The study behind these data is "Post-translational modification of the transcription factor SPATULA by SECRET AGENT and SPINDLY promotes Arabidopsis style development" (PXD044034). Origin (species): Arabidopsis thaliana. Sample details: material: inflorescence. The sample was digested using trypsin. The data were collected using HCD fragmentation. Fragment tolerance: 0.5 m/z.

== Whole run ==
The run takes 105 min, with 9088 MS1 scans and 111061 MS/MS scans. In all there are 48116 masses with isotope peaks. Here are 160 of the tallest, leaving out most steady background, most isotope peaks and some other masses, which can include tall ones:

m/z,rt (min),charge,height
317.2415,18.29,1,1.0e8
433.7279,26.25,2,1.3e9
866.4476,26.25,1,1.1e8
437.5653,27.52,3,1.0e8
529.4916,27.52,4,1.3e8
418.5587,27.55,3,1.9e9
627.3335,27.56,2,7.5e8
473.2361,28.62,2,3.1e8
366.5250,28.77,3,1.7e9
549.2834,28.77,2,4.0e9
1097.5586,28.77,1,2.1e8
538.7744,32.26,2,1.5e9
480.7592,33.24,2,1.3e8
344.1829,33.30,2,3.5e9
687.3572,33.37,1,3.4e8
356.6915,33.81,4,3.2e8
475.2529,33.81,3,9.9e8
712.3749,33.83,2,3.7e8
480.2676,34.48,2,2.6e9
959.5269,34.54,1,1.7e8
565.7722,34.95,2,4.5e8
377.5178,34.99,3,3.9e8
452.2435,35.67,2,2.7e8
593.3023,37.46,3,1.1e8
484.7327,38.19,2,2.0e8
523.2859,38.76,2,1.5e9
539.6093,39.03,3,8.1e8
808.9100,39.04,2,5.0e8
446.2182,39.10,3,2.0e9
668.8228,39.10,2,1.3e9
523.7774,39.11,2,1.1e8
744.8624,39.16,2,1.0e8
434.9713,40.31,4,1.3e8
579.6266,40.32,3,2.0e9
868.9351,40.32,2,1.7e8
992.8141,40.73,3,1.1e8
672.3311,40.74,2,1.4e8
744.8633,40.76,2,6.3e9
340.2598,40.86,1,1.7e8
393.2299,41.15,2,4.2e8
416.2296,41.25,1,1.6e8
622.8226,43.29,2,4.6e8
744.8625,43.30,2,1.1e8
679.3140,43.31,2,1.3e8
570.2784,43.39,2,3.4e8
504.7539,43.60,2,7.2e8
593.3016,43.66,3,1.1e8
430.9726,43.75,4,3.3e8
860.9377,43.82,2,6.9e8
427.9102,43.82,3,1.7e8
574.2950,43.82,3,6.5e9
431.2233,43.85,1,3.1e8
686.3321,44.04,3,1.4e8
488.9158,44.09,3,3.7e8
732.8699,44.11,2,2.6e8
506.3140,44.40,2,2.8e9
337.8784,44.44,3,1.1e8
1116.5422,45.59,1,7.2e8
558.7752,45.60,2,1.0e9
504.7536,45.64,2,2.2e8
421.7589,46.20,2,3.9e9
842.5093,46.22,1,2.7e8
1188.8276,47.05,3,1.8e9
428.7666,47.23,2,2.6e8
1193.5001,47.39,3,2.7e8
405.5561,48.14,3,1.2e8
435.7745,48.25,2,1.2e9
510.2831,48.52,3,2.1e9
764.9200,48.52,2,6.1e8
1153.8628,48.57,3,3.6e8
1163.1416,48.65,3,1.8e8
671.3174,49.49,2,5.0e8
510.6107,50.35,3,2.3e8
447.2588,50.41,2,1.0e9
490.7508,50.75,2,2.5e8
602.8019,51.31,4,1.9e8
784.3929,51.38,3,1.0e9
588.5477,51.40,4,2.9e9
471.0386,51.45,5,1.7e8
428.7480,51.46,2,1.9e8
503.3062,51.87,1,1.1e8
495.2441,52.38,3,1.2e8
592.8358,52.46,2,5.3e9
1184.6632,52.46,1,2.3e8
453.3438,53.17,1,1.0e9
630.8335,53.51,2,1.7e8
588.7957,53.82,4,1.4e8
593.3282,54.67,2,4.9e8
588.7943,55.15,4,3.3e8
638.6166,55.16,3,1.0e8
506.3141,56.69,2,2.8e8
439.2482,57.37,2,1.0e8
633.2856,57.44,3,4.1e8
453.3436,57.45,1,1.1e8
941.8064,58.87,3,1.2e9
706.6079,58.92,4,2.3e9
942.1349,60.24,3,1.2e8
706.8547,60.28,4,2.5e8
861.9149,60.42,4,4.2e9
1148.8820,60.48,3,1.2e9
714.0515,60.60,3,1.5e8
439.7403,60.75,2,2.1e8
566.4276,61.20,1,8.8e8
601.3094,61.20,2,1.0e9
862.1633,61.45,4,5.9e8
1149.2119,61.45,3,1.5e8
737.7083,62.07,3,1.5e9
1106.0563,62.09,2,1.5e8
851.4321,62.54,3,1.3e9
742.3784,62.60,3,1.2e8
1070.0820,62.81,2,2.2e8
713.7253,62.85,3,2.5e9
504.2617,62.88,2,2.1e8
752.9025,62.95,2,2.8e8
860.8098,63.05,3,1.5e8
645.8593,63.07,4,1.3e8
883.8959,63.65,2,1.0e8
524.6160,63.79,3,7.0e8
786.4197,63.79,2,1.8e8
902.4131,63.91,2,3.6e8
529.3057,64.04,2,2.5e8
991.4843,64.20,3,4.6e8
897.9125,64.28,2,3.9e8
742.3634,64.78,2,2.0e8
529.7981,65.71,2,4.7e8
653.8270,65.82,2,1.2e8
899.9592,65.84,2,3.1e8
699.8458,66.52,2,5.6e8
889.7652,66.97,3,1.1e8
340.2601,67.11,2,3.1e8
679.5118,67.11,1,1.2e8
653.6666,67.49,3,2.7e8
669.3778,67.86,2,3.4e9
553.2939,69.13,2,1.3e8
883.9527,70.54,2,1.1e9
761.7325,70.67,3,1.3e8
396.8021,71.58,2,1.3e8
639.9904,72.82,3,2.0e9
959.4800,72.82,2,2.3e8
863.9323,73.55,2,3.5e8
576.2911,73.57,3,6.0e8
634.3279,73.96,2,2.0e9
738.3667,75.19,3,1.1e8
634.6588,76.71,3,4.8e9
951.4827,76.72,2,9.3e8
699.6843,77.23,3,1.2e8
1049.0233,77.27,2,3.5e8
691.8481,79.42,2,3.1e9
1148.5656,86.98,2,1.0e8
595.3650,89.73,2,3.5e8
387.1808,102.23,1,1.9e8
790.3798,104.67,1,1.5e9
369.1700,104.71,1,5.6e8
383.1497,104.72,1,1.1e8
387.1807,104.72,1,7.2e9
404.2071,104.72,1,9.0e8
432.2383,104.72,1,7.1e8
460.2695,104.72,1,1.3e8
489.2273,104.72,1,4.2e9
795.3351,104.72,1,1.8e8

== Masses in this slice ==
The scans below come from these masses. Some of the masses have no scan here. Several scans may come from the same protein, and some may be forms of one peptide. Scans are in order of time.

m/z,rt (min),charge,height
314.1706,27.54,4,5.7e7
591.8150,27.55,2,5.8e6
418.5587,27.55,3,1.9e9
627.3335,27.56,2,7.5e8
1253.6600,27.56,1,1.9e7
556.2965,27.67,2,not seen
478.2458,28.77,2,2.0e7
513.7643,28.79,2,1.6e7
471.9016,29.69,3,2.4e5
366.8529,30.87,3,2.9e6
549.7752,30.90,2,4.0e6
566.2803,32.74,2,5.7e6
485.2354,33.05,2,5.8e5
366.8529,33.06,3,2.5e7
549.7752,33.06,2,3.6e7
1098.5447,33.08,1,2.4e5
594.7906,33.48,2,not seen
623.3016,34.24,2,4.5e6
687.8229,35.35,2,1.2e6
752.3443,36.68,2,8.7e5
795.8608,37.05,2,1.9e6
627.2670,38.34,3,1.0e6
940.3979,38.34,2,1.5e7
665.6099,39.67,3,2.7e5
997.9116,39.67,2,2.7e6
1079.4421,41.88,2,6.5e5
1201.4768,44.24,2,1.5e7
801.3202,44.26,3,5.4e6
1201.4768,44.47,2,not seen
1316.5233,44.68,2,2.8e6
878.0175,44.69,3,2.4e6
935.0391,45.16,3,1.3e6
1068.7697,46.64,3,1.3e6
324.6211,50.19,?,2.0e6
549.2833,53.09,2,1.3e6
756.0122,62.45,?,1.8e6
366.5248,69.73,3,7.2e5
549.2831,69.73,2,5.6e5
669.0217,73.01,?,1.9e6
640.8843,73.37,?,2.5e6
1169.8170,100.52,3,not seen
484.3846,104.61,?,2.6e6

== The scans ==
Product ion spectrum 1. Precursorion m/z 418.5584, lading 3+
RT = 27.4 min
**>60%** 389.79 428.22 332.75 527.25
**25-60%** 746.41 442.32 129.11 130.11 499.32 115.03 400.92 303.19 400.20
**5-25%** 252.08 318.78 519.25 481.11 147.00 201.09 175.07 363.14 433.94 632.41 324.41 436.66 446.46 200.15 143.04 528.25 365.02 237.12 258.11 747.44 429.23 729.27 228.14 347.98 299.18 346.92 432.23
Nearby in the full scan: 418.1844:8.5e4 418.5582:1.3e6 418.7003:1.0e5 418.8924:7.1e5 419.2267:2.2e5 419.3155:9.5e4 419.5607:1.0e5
Best hit: AAEVHNLSEKR [moderate, 70%]; alternatively RAAEVHNLSEK [very weak, 20%]
Different peptides fit this precursor.
From: Transcription factor SPATULA (SPT, Q9FUA4), if the peptide is right
Annotation, assuming the first: a(2) 115.03; b(2) 143.04; y(1) 175.07; y(2) 303.19; y(3) 432.23; y(7)++ 442.32; y(4) 519.25; y(5) 632.41; y(6) 746.41; y(6) isotope 747.44

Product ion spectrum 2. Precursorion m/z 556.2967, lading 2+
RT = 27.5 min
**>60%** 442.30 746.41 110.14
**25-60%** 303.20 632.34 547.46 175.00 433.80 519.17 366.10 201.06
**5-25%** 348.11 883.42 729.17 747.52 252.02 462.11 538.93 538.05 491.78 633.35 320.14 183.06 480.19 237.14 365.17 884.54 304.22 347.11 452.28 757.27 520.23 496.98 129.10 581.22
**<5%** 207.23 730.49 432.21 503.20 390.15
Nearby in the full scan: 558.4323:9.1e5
Best hit: EVHNLSEKR [very strong, 99%]
From: Transcription factor SPATULA (SPT, Q9FUA4)
Annotation: immonium H 110.14; y(1) 175.00; a(2) 201.06; y(2) 303.20; b(3)-H2O 348.11; b(3) 366.10; y(3) 432.21; y(7)++ 442.30; a(4) 452.28; b(4)-H2O 462.11; b(4) 480.19; y(8)++ 491.78; y(4) 519.17; y(4) isotope 520.23; precursor-H2O++ 547.46; y(5) 632.34; y(5) isotope 633.35; y(6) 746.41; y(6) isotope 747.52; y(7) 883.42; y(7) isotope 884.54

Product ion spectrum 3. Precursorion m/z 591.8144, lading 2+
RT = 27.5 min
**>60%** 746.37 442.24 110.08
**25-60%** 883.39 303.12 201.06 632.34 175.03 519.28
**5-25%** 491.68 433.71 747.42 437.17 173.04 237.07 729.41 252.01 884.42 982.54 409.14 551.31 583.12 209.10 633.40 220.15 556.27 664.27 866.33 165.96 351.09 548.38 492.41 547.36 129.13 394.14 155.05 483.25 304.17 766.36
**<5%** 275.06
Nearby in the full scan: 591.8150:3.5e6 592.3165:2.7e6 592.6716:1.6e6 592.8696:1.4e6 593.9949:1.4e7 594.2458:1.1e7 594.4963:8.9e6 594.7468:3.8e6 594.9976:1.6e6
Compared with scan 2, this peptide measures about 71.04 Da heavier. Recurring here: that scan's y(1), y(2), y(4), y(5), y(6), y(7), y(7)++ and y(8)++. Shifted by that mass: scan 2's b(3) to 437.17 (b(4) here), b(4) to 551.31 (b(5) here).
Best hit: AEVHNLSEKR [very strong, 99%]
From: Transcription factor SPATULA (SPT, Q9FUA4)
Annotation: immonium H 110.08; a(2) 173.04; y(1) 175.03; b(2) 201.06; y(2) 303.12; a(4) 409.14; b(4) 437.17; y(7)++ 442.24; y(8)++ 491.68; y(4) 519.28; y(9)-H2O++ 547.36; b(5) 551.31; y(9)++ 556.27; y(5) 632.34; y(5) isotope 633.40; b(6) 664.27; y(6)-NH3 729.41; y(6) 746.37; y(6) isotope 747.42; y(7)-NH3 866.33; y(7) 883.39; y(7) isotope 884.42; y(8) 982.54

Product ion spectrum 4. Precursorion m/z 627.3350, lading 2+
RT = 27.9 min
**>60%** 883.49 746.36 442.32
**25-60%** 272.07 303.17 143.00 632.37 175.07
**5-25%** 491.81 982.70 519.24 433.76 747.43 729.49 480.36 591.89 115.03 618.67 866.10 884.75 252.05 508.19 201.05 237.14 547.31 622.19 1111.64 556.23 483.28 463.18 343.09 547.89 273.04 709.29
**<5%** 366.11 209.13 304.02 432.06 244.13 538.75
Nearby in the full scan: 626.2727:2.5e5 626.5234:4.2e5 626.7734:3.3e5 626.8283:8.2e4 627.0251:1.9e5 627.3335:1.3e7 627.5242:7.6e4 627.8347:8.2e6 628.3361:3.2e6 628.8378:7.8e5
Against scan 3, the neutral mass is about 71.04 Da heavier. The two peak together, so the shorter may have broken off the longer in the ion source. The peaks in common include that scan's y(4), y(5), y(6), y(7), y(7)++, y(8), y(8)++ and y(9)++. Moved by the same mass: scan 3's b(2) to 272.07 (b(3) here), b(4) to 508.19 (b(5) here), b(5) to 622.19 (b(6) here).
Best hit: AAEVHNLSEKR [very strong, 99%]
From: Transcription factor SPATULA (SPT, Q9FUA4)
Annotation: a(2) 115.03; b(2) 143.00; y(1) 175.07; a(3) 244.13; b(3) 272.07; y(2) 303.17; a(4) 343.09; y(7)++ 442.32; y(8)++ 491.81; b(5) 508.19; y(4) 519.24; y(9)-H2O++ 547.31; y(9)++ 556.23; y(10)++ 591.89; b(6) 622.19; y(5) 632.37; y(6) 746.36; y(6) isotope 747.43; y(7) 883.49; y(8) 982.70; y(9) 1111.64

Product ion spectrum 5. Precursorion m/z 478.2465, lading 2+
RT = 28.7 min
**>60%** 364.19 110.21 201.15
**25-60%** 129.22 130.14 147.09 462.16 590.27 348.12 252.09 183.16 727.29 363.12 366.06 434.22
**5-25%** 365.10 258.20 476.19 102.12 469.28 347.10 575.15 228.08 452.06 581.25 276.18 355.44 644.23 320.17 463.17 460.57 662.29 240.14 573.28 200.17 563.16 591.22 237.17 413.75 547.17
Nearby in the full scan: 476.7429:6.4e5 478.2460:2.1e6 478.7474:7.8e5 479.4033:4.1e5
Relative to scan 2, this peptide measures about 156.10 Da lighter. The peaks in common include scan 2's b(3). Shifted by that mass: that scan's y(2) to 147.09 (y(1) here), y(3) to 276.18 (y(2) here), y(4) to 363.12 (y(3) here), y(5) to 476.19 (y(4) here), y(6) to 590.27 (y(5) here).
Best hit: EVHNLSEK [very strong, 99%]
From: Transcription factor SPATULA (SPT, Q9FUA4)
Annotation: a(1) 102.12; immonium H 110.21; y(1) 147.09; a(2) 201.15; y(2) 276.18; b(3)-H2O 348.12; y(3) 363.12; y(6)++ 364.19; b(3) 366.06; y(7)++ 413.75; b(4)-H2O 462.16; precursor-H2O++ 469.28; y(4) 476.19; b(5)-H2O 575.15; y(5) 590.27; y(5) isotope 591.22; b(6)-H2O 662.29; y(6) 727.29

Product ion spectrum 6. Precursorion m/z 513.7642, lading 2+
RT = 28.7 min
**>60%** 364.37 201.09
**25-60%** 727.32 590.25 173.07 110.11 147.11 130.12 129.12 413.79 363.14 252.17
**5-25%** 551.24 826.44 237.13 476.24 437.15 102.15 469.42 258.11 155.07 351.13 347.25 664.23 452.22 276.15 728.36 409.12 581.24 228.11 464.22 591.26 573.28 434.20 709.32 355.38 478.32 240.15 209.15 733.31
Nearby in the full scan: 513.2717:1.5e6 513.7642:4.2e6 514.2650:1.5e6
Against scan 5, this peptide measures about 71.04 Da heavier. The two peak together, so the shorter may have broken off the longer in the ion source. The peaks in common include scan 5's y(1), y(2), y(3), y(4), y(5), y(6), y(6)++ and y(7)++. Shifted by that mass: that scan's b(3) to 437.15 (b(4) here).
Best hit: AEVHNLSEK [very strong, 99%]
From: Transcription factor SPATULA (SPT, Q9FUA4)
Annotation: immonium H 110.11; y(1)-H2O 129.12; y(1) 147.11; a(2) 173.07; b(2) 201.09; y(2)-H2O 258.11; y(2) 276.15; y(3) 363.14; y(6)++ 364.37; y(7)++ 413.79; b(4) 437.15; y(4) 476.24; y(8)++ 478.32; b(5) 551.24; y(5)-NH3 573.28; y(5) 590.25; y(5) isotope 591.26; b(6) 664.23; y(6)-H2O 709.32; y(6) 727.32; y(6) isotope 728.36; b(7)-H2O 733.31; y(7) 826.44

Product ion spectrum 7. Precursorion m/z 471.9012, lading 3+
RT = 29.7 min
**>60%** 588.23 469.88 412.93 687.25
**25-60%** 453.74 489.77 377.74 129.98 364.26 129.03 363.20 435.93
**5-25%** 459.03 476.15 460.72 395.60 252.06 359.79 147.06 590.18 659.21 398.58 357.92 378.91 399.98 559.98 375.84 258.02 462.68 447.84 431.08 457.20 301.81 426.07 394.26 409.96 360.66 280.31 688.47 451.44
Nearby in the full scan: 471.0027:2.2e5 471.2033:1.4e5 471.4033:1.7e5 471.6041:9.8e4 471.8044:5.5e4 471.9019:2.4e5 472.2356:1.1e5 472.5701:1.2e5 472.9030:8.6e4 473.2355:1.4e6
Compared with scan 6, this peptide measures about 387.17 Da heavier. Recurring here: scan 6's y(1), y(3), y(4), y(5) and y(6)++. Shifted by that mass: scan 6's b(2) to 588.23 (b(5) here).
Best hit: C(+57.02)RAAEVHNLSEK [very strong, 99%]
From: Transcription factor SPATULA (SPT, Q9FUA4)
Annotation: y(1)-H2O 129.03; y(1) 147.06; y(2)-H2O 258.02; y(3) 363.20; y(6)++ 364.26; b(7)++ 412.93; b(4) 459.03; b(8)-H2O++ 460.72; b(8)++ 469.88; y(4) 476.15; b(5) 588.23; y(5) 590.18; b(6) 687.25

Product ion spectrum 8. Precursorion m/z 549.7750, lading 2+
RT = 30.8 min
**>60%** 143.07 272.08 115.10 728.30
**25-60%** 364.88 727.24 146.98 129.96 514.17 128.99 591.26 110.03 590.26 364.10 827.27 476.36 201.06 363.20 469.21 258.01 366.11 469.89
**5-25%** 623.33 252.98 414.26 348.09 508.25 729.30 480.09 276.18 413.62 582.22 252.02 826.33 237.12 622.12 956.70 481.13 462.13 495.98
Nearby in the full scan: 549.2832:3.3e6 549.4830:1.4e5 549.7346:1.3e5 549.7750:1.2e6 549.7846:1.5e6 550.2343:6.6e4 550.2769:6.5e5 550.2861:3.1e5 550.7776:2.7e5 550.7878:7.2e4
Against scan 6, the neutral mass is about 72.02 Da heavier. Shared peaks include scan 6's y(1), y(2), y(3), y(4) and y(7)++. Moved by the same mass, divided by the ion's charge: scan 6's b(5) to 623.33 (b(6) here), y(8)++ to 514.17 (y(9)++ here).
Best hit: AAEVHN(+0.98)LSEK [very strong, 98%]
From: Transcription factor SPATULA (SPT, Q9FUA4)
Annotation: immonium H 110.03; a(2) 115.10; y(1)-H2O 128.99; b(2) 143.07; y(1) 146.98; y(2)-H2O 258.01; b(3) 272.08; y(2) 276.18; y(3) 363.20; y(6)++ 364.88; y(7)++ 414.26; y(8)-H2O++ 469.89; y(4) 476.36; b(5) 508.25; y(9)++ 514.17; y(5) 591.26; b(6) 623.33; y(6) 728.30; y(6) isotope 729.30; y(7) 827.27

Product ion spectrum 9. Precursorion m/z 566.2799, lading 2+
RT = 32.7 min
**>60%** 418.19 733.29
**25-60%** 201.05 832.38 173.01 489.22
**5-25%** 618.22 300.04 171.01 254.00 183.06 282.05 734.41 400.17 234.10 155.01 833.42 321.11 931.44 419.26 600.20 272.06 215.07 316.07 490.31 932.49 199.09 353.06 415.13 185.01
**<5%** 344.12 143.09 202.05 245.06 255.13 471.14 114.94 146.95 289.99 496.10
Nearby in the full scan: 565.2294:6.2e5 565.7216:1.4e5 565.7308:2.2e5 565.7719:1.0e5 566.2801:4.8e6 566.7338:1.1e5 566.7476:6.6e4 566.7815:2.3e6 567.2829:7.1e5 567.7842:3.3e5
Best hit: EAVVDEAPSSK [very strong, 99%]
From: Transcription factor SPATULA (SPT, Q9FUA4)
Annotation: y(1) 146.95; a(2) 173.01; b(2)-H2O 183.06; b(2) 201.05; y(2) 234.10; y(5)++ 245.06; a(3) 272.06; b(3)-H2O 282.05; b(3) 300.04; y(3) 321.11; y(4)-H2O 400.17; y(4) 418.19; y(4) isotope 419.26; y(5)-H2O 471.14; y(5) 489.22; y(5) isotope 490.31; b(5)-H2O 496.10; y(6)-H2O 600.20; y(6) 618.22; y(7) 733.29; y(7) isotope 734.41; y(8) 832.38; y(8) isotope 833.42; y(9) 931.44; y(9) isotope 932.49

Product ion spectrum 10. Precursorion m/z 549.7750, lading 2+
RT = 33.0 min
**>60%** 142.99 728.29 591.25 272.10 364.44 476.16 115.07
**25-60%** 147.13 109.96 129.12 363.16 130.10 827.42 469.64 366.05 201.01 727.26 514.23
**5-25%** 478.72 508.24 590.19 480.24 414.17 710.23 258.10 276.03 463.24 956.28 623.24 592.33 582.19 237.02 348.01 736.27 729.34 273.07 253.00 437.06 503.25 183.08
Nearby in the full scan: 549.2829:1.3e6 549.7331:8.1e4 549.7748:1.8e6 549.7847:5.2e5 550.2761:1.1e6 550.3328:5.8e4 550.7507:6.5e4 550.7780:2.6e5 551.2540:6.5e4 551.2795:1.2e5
Same precursor as scan 8, but 2 min later. Recurring here: that scan's y(2), y(3), y(4), y(5), y(6), y(7), y(7)++ and y(9)++.
Best hit: AAEVHN(+0.98)LSEK [very strong, 99%]
From: Transcription factor SPATULA (SPT, Q9FUA4)
Annotation: immonium H 109.96; a(2) 115.07; y(1)-H2O 129.12; b(2) 142.99; y(1) 147.13; y(2)-H2O 258.10; b(3) 272.10; y(2) 276.03; y(3) 363.16; y(7)++ 414.17; y(4) 476.16; y(8)++ 478.72; a(5) 480.24; b(5) 508.24; y(9)++ 514.23; y(5) 591.25; y(5) isotope 592.33; b(6) 623.24; y(6)-H2O 710.23; y(6) 728.29; y(6) isotope 729.34; b(7) 736.27; y(7) 827.42

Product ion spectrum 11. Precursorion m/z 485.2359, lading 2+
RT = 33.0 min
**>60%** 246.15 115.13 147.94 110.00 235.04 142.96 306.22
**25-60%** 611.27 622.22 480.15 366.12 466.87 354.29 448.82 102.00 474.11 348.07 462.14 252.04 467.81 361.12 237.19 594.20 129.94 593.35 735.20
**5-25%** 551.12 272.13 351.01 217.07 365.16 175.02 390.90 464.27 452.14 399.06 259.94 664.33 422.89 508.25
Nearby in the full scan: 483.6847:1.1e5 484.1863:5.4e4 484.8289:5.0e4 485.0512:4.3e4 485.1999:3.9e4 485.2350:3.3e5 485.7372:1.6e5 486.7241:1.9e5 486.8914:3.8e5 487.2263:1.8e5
Relative to scan 4, this peptide measures about 284.20 Da lighter. Shared peaks include that scan's b(2), b(3), b(5) and b(6). Moved by the same mass: scan 4's y(4) to 235.04 (y(2) here), y(5) to 348.07 (y(3) here), y(6) to 462.14 (y(4) here).
Best hit: AAEVHNLSE [very strong, 99%]
From: Transcription factor SPATULA (SPT, Q9FUA4) (or a close relative)
Annotation: immonium H 110.00; a(2) 115.13; y(1)-H2O 129.94; b(2) 142.96; y(1) 147.94; y(2)-H2O 217.07; y(2) 235.04; b(3) 272.13; y(3) 348.07; y(4) 462.14; b(5) 508.25; a(6) 594.20; b(6) 622.22; b(7) 735.20

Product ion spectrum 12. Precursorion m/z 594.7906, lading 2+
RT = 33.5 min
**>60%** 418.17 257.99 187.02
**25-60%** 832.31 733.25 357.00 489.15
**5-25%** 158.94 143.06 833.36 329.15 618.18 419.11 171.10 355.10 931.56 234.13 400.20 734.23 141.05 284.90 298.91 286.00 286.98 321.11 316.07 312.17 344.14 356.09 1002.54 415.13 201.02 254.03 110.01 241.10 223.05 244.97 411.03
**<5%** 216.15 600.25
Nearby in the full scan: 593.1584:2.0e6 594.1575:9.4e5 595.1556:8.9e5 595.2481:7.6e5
Relative to scan 9, this peptide measures about 57.02 Da heavier. Shared peaks include scan 9's y(2), y(3), y(4), y(5), y(6), y(7), y(8) and y(9). Moved by the same mass: that scan's b(2) to 257.99 (b(3) here), b(3) to 357.00 (b(4) here).
Best hit: GEAVVDEAPSSK [very strong, 99%]
From: Transcription factor SPATULA (SPT, Q9FUA4)
Annotation: a(2) 158.94; b(2) 187.02; y(2)-H2O 216.15; y(2) 234.13; b(3)-NH3 241.10; b(3) 257.99; y(3) 321.11; a(4) 329.15; b(4) 357.00; y(4)-H2O 400.20; y(4) 418.17; y(4) isotope 419.11; y(5) 489.15; y(6)-H2O 600.25; y(6) 618.18; y(7) 733.25; y(7) isotope 734.23; y(8) 832.31; y(8) isotope 833.36; y(9) 931.56; y(10) 1002.54

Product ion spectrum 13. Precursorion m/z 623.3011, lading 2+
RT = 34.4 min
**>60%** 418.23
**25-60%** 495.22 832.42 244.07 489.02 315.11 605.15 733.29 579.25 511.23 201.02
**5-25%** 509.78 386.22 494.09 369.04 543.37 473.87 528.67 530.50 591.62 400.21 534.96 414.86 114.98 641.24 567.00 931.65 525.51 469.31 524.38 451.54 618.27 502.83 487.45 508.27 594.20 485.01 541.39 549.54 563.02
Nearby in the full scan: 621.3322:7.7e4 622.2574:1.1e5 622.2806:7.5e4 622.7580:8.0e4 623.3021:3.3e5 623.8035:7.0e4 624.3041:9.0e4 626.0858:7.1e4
Relative to scan 12, the neutral mass is about 57.02 Da heavier. Recurring here: scan 12's y(4), y(6), y(7) and y(8). Moved by the same mass: that scan's b(2) to 244.07 (b(3) here), b(3) to 315.11 (b(4) here).
Best hit: GGEAVVDEAPSSK [very strong, 99%]
From: Transcription factor SPATULA (SPT, Q9FUA4)
Annotation: b(2) 114.98; b(3) 244.07; b(4) 315.11; a(5) 386.22; y(4)-H2O 400.21; y(4) 418.23; b(6)-H2O 495.22; y(6) 618.27; y(7) 733.29; y(8) 832.42

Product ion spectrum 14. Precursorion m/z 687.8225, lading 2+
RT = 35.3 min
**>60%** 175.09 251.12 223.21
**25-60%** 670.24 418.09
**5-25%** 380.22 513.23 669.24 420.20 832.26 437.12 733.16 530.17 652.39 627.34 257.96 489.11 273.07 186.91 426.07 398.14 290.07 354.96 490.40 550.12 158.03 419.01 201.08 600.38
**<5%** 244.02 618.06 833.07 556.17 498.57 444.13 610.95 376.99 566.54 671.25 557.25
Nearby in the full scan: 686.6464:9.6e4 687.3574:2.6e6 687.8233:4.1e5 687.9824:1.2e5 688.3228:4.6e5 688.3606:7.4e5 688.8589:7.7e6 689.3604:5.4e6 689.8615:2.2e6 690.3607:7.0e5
Relative to scan 13, the neutral mass is about 129.04 Da heavier. Shared peaks include that scan's y(4), y(6), y(7) and y(8). Shifted by that mass: that scan's b(2) to 244.02 (b(3) here), b(4) to 444.13 (b(5) here).
Best hit: EGGEAVVDEAPSSK [strong, 90%]
From: Transcription factor SPATULA (SPT, Q9FUA4)
Annotation: b(2) 186.91; b(3) 244.02; b(4)-H2O 354.96; y(4) 418.09; y(4) isotope 419.01; b(5)-H2O 426.07; b(5) 444.13; y(5) 489.11; y(6) 618.06; y(7) 733.16; y(8) 832.26; y(8) isotope 833.07

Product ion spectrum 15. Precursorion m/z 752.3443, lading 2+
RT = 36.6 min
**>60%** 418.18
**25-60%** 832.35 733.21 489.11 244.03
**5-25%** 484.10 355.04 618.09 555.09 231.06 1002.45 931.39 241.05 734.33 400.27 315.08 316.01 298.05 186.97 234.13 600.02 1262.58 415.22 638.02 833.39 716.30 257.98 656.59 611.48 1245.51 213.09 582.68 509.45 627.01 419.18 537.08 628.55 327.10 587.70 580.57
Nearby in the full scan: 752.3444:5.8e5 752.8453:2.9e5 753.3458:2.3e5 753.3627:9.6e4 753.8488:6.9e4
Relative to scan 14, the neutral mass is about 129.04 Da heavier. The peaks in common include that scan's y(4), y(5), y(6), y(7) and y(8). Moved by the same mass: that scan's b(2) to 316.01 (b(3) here).
Best hit: EEGGEAVVDEAPSSK [very strong, 99%]
From: Transcription factor SPATULA (SPT, Q9FUA4)
Annotation: a(2) 231.06; y(2) 234.13; b(2)-H2O 241.05; b(3)-H2O 298.05; b(3) 316.01; b(4)-H2O 355.04; y(4) 418.18; y(4) isotope 419.18; b(5)-H2O 484.10; y(5) 489.11; b(6)-H2O 555.09; y(6) 618.09; y(7)-NH3 716.30; y(7) 733.21; y(7) isotope 734.33; y(8) 832.35; y(8) isotope 833.39; y(9) 931.39; y(10) 1002.45; y(13) 1245.51

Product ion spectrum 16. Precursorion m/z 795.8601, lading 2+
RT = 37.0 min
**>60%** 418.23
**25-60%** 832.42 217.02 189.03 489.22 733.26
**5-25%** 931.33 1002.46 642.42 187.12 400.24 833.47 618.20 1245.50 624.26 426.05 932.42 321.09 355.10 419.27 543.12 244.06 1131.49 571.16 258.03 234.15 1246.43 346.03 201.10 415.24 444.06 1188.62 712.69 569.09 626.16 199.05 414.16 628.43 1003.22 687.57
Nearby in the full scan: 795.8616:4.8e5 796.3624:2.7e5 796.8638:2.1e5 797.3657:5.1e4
Against scan 15, the neutral mass is about 87.03 Da heavier. Shared peaks include scan 15's y(4), y(5), y(6), y(7), y(8), y(9), y(10) and y(13).
Best hit: SEEGGEAVVDEAPSSK [very strong, 99%]
From: Transcription factor SPATULA (SPT, Q9FUA4)
Annotation: a(2) 189.03; b(2)-H2O 199.05; b(2) 217.02; y(2) 234.15; y(3) 321.09; b(3) 346.03; y(4)-H2O 400.24; y(4) 418.23; y(4) isotope 419.27; y(5) 489.22; b(6)-H2O 571.16; y(6) 618.20; y(14)++ 687.57; y(7) 733.26; y(8) 832.42; y(8) isotope 833.47; y(9) 931.33; y(9) isotope 932.42; y(10) 1002.46; y(11) 1131.49; y(12) 1188.62; y(13) 1245.50; y(13) isotope 1246.43

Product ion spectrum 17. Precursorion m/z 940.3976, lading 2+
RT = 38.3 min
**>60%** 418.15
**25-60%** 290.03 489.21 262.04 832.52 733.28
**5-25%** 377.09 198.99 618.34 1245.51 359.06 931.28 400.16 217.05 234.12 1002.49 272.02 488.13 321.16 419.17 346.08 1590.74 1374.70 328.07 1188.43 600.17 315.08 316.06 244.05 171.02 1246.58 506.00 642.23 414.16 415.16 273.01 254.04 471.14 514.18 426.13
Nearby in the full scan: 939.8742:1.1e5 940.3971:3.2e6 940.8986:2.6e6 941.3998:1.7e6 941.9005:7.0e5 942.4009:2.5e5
Against scan 16, the neutral mass is about 289.08 Da heavier. Recurring here: that scan's y(4), y(5), y(6), y(7), y(8), y(10), y(12) and y(13). Moved by the same mass: scan 16's b(2) to 506.00 (b(4) here).
Best hit: C(+57.02)ESEEGGEAVVDEAPSSK [very strong, 99%]
From: Transcription factor SPATULA (SPT, Q9FUA4)
Annotation: y(2)-NH3 217.05; y(2) 234.12; a(2) 262.04; b(2)-H2O 272.02; b(2) 290.03; y(3) 321.16; b(3)-H2O 359.06; b(3) 377.09; y(4)-H2O 400.16; y(4) 418.15; y(4) isotope 419.17; y(5)-H2O 471.14; b(4)-H2O 488.13; y(5) 489.21; b(4) 506.00; y(6)-H2O 600.17; y(6) 618.34; y(7) 733.28; y(8) 832.52; y(10) 1002.49; y(12) 1188.43; y(13) 1245.51; y(13) isotope 1246.58; y(14) 1374.70; y(16) 1590.74

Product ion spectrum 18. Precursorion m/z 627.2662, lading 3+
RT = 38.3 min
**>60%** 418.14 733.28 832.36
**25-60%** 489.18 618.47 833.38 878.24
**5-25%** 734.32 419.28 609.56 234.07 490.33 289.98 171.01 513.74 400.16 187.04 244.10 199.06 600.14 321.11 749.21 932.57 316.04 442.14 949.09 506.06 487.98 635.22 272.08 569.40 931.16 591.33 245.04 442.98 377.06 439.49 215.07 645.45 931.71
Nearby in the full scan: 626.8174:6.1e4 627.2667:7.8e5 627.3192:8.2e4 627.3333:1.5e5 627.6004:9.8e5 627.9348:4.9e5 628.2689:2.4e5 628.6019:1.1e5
The same neutral mass as scan 17, in a different charge state and at about the same time. Shared peaks include scan 17's b(4), y(2), y(3), y(4), y(5), y(6), y(7) and y(8).
Best hit: C(+57.02)ESEEGGEAVVDEAPSSK [very strong, 99%]
From: Transcription factor SPATULA (SPT, Q9FUA4)
Annotation: y(2) 234.07; b(2)-H2O 272.08; b(2) 289.98; y(3) 321.11; b(3) 377.06; y(4)-H2O 400.16; y(4) 418.14; y(4) isotope 419.28; b(4)-H2O 487.98; y(5) 489.18; b(4) 506.06; y(6) 618.47; b(5) 635.22; y(7) 733.28; y(7) isotope 734.32; b(7) 749.21; y(8) 832.36; y(8) isotope 833.38; b(8) 878.24

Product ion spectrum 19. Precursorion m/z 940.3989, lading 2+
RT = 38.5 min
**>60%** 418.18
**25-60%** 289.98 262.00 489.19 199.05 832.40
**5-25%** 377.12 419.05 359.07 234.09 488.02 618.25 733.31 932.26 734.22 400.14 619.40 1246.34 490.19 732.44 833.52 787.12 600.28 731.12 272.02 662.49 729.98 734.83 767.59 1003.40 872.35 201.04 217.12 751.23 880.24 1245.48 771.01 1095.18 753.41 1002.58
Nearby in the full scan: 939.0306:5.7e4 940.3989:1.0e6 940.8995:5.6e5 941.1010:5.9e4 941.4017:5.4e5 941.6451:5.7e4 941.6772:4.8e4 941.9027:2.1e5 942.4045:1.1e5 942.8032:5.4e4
The same precursor as scan 17 and at about the same time. Recurring here: that scan's y(2), y(4), y(5), y(6), y(7), y(8), y(10) and y(13).
Best hit: C(+57.02)ESEEGGEAVVDEAPSSK [very strong, 99%]
From: Transcription factor SPATULA (SPT, Q9FUA4)
Annotation: y(2)-NH3 217.12; y(2) 234.09; a(2) 262.00; b(2)-H2O 272.02; b(2) 289.98; b(3)-H2O 359.07; b(3) 377.12; y(4)-H2O 400.14; y(4) 418.18; y(4) isotope 419.05; b(4)-H2O 488.02; y(5) 489.19; y(5) isotope 490.19; y(6)-H2O 600.28; y(6) 618.25; b(7)-H2O 731.12; y(7) 733.31; y(8) 832.40; y(8) isotope 833.52; y(10) 1002.58; y(13) 1245.48

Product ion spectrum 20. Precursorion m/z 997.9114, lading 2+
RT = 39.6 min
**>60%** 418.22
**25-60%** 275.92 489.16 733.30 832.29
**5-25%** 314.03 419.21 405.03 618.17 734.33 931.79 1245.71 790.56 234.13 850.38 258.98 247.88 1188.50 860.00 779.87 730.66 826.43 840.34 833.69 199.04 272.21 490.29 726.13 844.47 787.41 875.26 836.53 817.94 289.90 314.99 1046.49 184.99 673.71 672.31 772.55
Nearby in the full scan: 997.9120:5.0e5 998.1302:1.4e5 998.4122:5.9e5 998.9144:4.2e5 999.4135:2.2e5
Compared with scan 19, the neutral mass is about 115.02 Da heavier. Shared peaks include scan 19's y(2), y(4), y(5), y(6), y(7), y(8) and y(13). Shifted by that mass: that scan's b(2) to 405.03 (b(3) here).
Best hit: DC(+57.02)ESEEGGEAVVDEAPSSK [very strong, 99%]
From: Transcription factor SPATULA (SPT, Q9FUA4)
Annotation: y(2) 234.13; a(2) 247.88; b(2) 275.92; b(3) 405.03; y(4) 418.22; y(4) isotope 419.21; y(5) 489.16; y(5) isotope 490.29; y(6) 618.17; y(7) 733.30; y(8) 832.29; y(12) 1188.50; y(13) 1245.71

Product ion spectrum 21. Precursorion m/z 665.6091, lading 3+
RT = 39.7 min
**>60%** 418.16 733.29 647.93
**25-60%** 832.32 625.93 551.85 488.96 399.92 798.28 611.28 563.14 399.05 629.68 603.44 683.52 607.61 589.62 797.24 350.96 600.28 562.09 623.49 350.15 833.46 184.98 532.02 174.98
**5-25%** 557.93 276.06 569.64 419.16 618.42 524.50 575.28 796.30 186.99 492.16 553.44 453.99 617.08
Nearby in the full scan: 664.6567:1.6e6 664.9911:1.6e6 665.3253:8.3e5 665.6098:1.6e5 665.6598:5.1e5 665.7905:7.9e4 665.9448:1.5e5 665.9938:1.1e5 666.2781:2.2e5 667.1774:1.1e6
The same neutral mass as scan 20, in a different charge state and at about the same time. The peaks in common include that scan's b(2), y(4), y(5), y(6), y(7) and y(8).
Best hit: DC(+57.02)ESEEGGEAVVDEAPSSK [very strong, 99%]
From: Transcription factor SPATULA (SPT, Q9FUA4)
Annotation: b(2) 276.06; y(4) 418.16; y(4) isotope 419.16; y(5) 488.96; b(4) 492.16; y(6) 618.42; y(13)++ 623.49; y(7) 733.29; y(16)++ 796.30; y(8) 832.32; y(8) isotope 833.46

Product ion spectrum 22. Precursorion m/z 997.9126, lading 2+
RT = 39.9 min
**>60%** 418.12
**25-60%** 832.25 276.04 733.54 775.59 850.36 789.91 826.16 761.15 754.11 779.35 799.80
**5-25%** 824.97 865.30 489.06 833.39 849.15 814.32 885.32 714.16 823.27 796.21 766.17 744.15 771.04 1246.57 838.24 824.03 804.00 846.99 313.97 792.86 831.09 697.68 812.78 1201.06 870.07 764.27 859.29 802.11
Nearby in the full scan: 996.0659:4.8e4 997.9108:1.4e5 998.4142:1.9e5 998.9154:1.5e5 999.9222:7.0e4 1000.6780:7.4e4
Best hit: DC(+57.02)ESEEGGEAVVDEAPSSK [weak, 45%]; alternatively anything else [weak, 55%]
From: Transcription factor SPATULA (SPT, Q9FUA4), if the peptide is right
Annotation: b(2) 276.04; y(4) 418.12; y(5) 489.06; y(7) 733.54; y(8)-H2O 814.32; y(8) 832.25; y(8) isotope 833.39

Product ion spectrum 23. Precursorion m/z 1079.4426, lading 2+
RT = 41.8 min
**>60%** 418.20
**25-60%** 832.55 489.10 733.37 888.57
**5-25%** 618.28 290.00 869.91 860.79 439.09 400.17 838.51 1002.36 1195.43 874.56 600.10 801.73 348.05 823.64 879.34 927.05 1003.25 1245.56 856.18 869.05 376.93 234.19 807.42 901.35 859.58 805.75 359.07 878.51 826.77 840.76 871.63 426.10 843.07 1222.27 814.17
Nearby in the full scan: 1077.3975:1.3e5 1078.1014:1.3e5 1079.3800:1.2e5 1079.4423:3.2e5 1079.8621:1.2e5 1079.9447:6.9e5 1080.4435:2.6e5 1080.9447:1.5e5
Compared with scan 20, the neutral mass is about 163.06 Da heavier. The peaks in common include that scan's y(2), y(4), y(5), y(6), y(7), y(8) and y(13). Shifted by that mass: that scan's b(2) to 439.09 (b(3) here).
Best hit: YDC(+57.02)ESEEGGEAVVDEAPSSK [strong, 90%]
From: Transcription factor SPATULA (SPT, Q9FUA4)
Annotation: y(2) 234.19; y(4)-H2O 400.17; y(4) 418.20; b(3) 439.09; y(5) 489.10; y(6) 618.28; y(7) 733.37; y(8) 832.55; y(10) 1002.36; y(13) 1245.56

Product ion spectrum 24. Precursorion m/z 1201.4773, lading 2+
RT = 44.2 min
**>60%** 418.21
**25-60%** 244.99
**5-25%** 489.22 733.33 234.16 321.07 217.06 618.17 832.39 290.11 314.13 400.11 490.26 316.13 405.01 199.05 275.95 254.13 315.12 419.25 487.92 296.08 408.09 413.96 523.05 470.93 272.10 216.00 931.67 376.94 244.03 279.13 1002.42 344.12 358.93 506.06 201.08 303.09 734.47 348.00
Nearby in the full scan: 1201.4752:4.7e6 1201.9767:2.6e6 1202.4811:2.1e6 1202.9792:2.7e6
Compared with scan 23, this peptide measures about 244.07 Da heavier. Shared peaks include scan 23's y(2), y(4), y(5), y(6), y(7), y(8) and y(10).
Best hit: DEYDC(+57.02)ESEEGGEAVVDEAPSSK [very strong, 99%]
From: Transcription factor SPATULA (SPT, Q9FUA4)
Annotation: y(2)-H2O 216.00; a(2) or y(2)-NH3 217.06; y(2) 234.16; b(2) 244.99; y(3)-H2O 303.09; y(3) 321.07; y(4)-H2O 400.11; b(3) 408.09; y(4) 418.21; y(4) isotope 419.25; y(5) 489.22; b(4)-NH3 506.06; b(4) 523.05; y(6) 618.17; y(7) 733.33; y(7) isotope 734.47; y(8) 832.39; y(10) 1002.42

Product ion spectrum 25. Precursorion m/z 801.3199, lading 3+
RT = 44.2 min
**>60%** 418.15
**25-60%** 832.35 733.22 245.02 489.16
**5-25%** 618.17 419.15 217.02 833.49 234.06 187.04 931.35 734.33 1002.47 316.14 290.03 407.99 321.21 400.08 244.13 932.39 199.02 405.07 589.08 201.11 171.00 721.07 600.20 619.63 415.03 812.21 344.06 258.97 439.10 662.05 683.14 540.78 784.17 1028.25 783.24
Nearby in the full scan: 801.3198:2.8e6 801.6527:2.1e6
The same neutral mass as scan 24, in a different charge state and at about the same time. The peaks in common include scan 24's y(2), y(3), y(4), y(5), y(6), y(7), y(8) and y(10).
Best hit: DEYDC(+57.02)ESEEGGEAVVDEAPSSK [very strong, 99%]
From: Transcription factor SPATULA (SPT, Q9FUA4)
Annotation: a(2) or y(2)-NH3 217.02; y(2) 234.06; b(2) 245.02; y(3) 321.21; y(4)-H2O 400.08; b(3) 407.99; y(4) 418.15; y(4) isotope 419.15; y(5) 489.16; y(6)-H2O 600.20; y(6) 618.17; b(5) 683.14; y(7) 733.22; y(7) isotope 734.33; a(6) 784.17; b(6) 812.21; y(8) 832.35; y(8) isotope 833.49; y(9) 931.35; y(9) isotope 932.39; y(10) 1002.47; b(8) 1028.25

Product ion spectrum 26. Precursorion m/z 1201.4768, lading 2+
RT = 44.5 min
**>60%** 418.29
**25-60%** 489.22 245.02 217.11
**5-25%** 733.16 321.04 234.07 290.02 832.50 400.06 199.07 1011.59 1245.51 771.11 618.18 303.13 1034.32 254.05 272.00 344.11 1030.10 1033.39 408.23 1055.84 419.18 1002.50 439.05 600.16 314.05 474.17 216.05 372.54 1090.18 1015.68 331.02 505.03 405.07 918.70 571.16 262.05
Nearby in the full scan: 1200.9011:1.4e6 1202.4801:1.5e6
Same precursor as scan 24 and at about the same time. Shared peaks include that scan's y(2), y(3), y(4), y(5), y(6), y(7), y(8) and y(10).
Best hit: DEYDC(+57.02)ESEEGGEAVVDEAPSSK [very strong, 99%]
From: Transcription factor SPATULA (SPT, Q9FUA4)
Annotation: y(2)-H2O 216.05; a(2) or y(2)-NH3 217.11; y(2) 234.07; b(2) 245.02; y(3)-H2O 303.13; y(3) 321.04; b(3) 408.23; y(4) 418.29; y(4) isotope 419.18; y(5) 489.22; b(4)-H2O 505.03; y(6)-H2O 600.16; y(6) 618.18; y(7) 733.16; y(8) 832.50; y(10) 1002.50; y(13) 1245.51

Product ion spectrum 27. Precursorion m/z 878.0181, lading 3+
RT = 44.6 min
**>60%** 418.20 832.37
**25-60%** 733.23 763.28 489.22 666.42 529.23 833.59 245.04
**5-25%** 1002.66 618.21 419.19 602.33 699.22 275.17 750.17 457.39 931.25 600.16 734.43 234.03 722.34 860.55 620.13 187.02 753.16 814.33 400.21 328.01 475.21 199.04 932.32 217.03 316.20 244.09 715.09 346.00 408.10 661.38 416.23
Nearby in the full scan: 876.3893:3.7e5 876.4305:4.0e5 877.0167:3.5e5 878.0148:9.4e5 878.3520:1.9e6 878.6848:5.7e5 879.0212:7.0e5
Compared with scan 24, the neutral mass is about 230.09 Da heavier. The peaks in common include that scan's y(2), y(4), y(5), y(6), y(7) and y(8). Shifted by that mass: scan 24's b(2) to 475.21 (b(4) here), b(4) to 753.16 (b(6) here).
Best hit: ETDEYDC(+57.02)ESEEGGEAVVDEAPSSK [very strong, 99%]
From: Transcription factor SPATULA (SPT, Q9FUA4)
Annotation: y(2)-NH3 217.03; y(2) 234.03; y(5)++ 245.04; b(3)-H2O 328.01; b(3) 346.00; y(4) 418.20; y(4) isotope 419.19; b(4) 475.21; y(5) 489.22; y(6) 618.21; b(5)-H2O 620.13; y(7) 733.23; b(6) 753.16; y(8)-H2O 814.33; y(8) 832.37; y(17)++ 860.55

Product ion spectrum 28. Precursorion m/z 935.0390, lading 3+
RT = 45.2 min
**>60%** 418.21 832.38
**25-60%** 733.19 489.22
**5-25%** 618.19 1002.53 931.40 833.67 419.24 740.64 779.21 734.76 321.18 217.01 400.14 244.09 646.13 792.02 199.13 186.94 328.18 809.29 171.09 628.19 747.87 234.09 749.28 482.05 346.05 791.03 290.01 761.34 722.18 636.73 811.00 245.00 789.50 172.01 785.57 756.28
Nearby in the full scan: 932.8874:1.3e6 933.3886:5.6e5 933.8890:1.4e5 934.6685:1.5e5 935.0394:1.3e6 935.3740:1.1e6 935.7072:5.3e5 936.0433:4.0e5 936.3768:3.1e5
Compared with scan 27, the neutral mass is about 171.06 Da heavier. The peaks in common include scan 27's y(2), y(4), y(5), y(7) and y(8). Moved by the same mass: that scan's b(4) to 646.13 (b(6) here).
Best hit: GNETDEYDC(+57.02)ESEEGGEAVVDEAPSSK [strong, 90%]
From: Transcription factor SPATULA (SPT, Q9FUA4)
Annotation: y(2) 234.09; y(3) 321.18; y(4)-H2O 400.14; y(4) 418.21; y(4) isotope 419.24; y(5) 489.22; y(6) or a(6) 618.19; b(6)-H2O 628.19; b(6) 646.13; y(7) 733.19; b(7) 809.29; y(8) 832.38; y(9) 931.40; y(10) 1002.53

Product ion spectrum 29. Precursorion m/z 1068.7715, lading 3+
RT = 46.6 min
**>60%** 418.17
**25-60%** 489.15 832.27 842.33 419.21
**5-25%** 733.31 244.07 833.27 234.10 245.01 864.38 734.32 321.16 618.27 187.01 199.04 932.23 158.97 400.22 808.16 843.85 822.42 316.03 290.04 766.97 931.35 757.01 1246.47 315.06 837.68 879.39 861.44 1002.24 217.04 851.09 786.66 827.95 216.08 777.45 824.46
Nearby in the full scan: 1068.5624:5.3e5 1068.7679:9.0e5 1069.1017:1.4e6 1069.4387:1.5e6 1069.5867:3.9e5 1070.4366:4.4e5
Against scan 28, the neutral mass is about 401.20 Da heavier. Recurring here: scan 28's y(2), y(3), y(4), y(5), y(7), y(8) and y(9).
Best hit: SVGASGNETDEYDC(+57.02)ESEEGGEAVVDEAPSSK [strong, 90%]
From: Transcription factor SPATULA (SPT, Q9FUA4)
Annotation: a(2) 158.97; b(2) 187.01; a(3) or y(2)-H2O 216.08; y(2)-NH3 217.04; y(2) 234.10; b(3) 244.07; b(4) 315.06; y(3) 321.16; y(4)-H2O 400.22; y(4) 418.17; y(4) isotope 419.21; y(5) 489.15; y(6) 618.27; y(7) 733.31; b(15)++ 808.16; y(8) 832.27; y(8) isotope 833.27; b(16)-H2O++ 842.33; y(9) 931.35

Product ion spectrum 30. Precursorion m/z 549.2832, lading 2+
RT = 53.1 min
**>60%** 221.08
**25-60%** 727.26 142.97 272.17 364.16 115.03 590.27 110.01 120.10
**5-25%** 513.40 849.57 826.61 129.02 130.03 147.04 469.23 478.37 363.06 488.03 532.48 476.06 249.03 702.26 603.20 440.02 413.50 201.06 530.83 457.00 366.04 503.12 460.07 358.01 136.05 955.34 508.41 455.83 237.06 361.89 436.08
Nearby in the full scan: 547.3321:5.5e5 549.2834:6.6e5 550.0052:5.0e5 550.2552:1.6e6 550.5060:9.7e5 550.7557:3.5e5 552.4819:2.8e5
Compared with scan 8, this peptide measures about 0.98 Da lighter. Recurring here: scan 8's b(2), b(3), y(1) and y(3).
Best hit: AAEVHNLSEK [very strong, 99%]
From: Transcription factor SPATULA (SPT, Q9FUA4)
Annotation: immonium H 110.01; a(2) 115.03; y(1)-H2O 129.02; b(2) 142.97; y(1) 147.04; b(3) 272.17; y(3) 363.06; y(6)++ 364.16; y(4) or b(9)++ 476.06; y(8)++ 478.37; y(5) 590.27; y(6) 727.26; y(8) 955.34

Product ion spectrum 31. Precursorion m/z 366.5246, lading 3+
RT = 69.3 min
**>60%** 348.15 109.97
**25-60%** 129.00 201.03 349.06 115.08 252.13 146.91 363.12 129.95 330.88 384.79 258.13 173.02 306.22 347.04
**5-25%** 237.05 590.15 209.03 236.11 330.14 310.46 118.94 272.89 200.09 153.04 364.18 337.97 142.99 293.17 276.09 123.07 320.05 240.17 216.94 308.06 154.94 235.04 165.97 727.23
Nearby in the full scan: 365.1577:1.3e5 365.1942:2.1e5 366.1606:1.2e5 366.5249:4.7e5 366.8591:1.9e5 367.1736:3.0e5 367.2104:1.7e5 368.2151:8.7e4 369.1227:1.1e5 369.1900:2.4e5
Same neutral mass as scan 30, in a different charge state, but 16 min later. Shared peaks include that scan's b(2), y(1), y(3), y(5) and y(6).
Best hit: AAEVHNLSEK [very strong, 99%]
From: Transcription factor SPATULA (SPT, Q9FUA4)
Annotation: immonium H 109.97; a(2) 115.08; y(1)-H2O 129.00; b(2) 142.99; y(1) 146.91; y(2) 276.09; y(3) 363.12; y(5) 590.15; y(6) 727.23

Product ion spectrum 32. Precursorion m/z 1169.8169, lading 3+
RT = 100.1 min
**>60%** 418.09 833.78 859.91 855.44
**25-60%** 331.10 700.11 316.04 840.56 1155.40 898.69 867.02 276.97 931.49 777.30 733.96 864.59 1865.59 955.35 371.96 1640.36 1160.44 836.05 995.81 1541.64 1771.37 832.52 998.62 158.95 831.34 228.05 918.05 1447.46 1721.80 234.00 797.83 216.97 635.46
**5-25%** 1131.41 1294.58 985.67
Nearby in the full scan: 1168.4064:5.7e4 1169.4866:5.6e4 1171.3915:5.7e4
Against scan 29, the neutral mass is about 303.14 Da heavier. Recurring here: scan 29's y(2), y(4), y(8) and y(9).
Best hit: VSSSSVGASGNETDEYDCESEEGGEAVVDEAPSSK [weak, 60%]; alternatively anything else [weak, 40%]
From: Transcription factor SPATULA (SPT, Q9FUA4), if the peptide is right
Annotation: a(2) 158.95; y(2)-NH3 216.97; y(2) 234.00; y(4) 418.09; y(8) 832.52; y(9) 931.49; y(10)-NH3 985.67; y(11) 1131.41; b(23)++ 1160.44

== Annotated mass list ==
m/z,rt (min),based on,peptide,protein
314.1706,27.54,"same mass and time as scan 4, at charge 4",AAEVHNLSEKR,SPT
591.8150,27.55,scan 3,AEVHNLSEKR,SPT
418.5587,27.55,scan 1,AAEVHNLSEKR (uncertain),"SPT, if the peptide is right"
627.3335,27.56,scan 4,AAEVHNLSEKR,SPT
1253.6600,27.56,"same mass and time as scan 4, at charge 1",AAEVHNLSEKR,SPT
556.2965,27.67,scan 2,EVHNLSEKR,SPT
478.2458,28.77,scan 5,EVHNLSEK,SPT
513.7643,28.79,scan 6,AEVHNLSEK,SPT
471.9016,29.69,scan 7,C(+57.02)RAAEVHNLSEK,SPT
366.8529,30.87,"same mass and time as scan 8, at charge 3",AAEVHN(+0.98)LSEK,SPT
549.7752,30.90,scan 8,AAEVHN(+0.98)LSEK,SPT
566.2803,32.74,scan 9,EAVVDEAPSSK,SPT
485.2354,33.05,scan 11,AAEVHNLSE,SPT (or a close relative)
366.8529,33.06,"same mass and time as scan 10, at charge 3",AAEVHN(+0.98)LSEK,SPT
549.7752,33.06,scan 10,AAEVHN(+0.98)LSEK,SPT
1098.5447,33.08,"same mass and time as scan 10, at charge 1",AAEVHN(+0.98)LSEK,SPT
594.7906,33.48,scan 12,GEAVVDEAPSSK,SPT
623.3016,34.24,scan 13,GGEAVVDEAPSSK,SPT
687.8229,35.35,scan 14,EGGEAVVDEAPSSK,SPT
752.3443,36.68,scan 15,EEGGEAVVDEAPSSK,SPT
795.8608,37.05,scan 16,SEEGGEAVVDEAPSSK,SPT
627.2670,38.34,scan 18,C(+57.02)ESEEGGEAVVDEAPSSK,SPT
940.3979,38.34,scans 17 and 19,C(+57.02)ESEEGGEAVVDEAPSSK,SPT
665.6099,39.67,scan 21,DC(+57.02)ESEEGGEAVVDEAPSSK,SPT
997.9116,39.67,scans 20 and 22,DC(+57.02)ESEEGGEAVVDEAPSSK,SPT
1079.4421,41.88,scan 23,YDC(+57.02)ESEEGGEAVVDEAPSSK,SPT
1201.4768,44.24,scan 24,DEYDC(+57.02)ESEEGGEAVVDEAPSSK,SPT
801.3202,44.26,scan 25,DEYDC(+57.02)ESEEGGEAVVDEAPSSK,SPT
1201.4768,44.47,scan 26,DEYDC(+57.02)ESEEGGEAVVDEAPSSK,SPT
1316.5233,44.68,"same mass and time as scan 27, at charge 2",ETDEYDC(+57.02)ESEEGGEAVVDEAPSSK,SPT
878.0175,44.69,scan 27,ETDEYDC(+57.02)ESEEGGEAVVDEAPSSK,SPT
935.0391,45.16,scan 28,GNETDEYDC(+57.02)ESEEGGEAVVDEAPSSK,SPT
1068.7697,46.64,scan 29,SVGASGNETDEYDC(+57.02)ESEEGGEAVVDEAPSSK,SPT
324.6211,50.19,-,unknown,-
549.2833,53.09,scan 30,AAEVHNLSEK,SPT
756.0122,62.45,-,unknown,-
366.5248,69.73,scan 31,AAEVHNLSEK,SPT
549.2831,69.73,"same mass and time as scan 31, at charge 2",AAEVHNLSEK,SPT
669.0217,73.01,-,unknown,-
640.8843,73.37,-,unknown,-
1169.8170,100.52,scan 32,VSSSSVGASGNETDEYDCESEEGGEAVVDEAPSSK (uncertain),"SPT, if the peptide is right"
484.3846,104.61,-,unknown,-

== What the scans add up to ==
- Scans 2, 3, 4, 5, 6, 7, 8, 9, 10, 11, 12, 13, 14, 15, 16, 17, 18, 19, 20, 21, 23, 24, 25, 26, 27, 28, 29, 30 and 31: 21 peptides of Transcription factor SPATULA (SPT, Q9FUA4). These scans cover residues 154-184 and 196-208 of its 373 residues. 1 of the peptides could also come from a close relative. Scans 1, 22 and 32 may belong here too.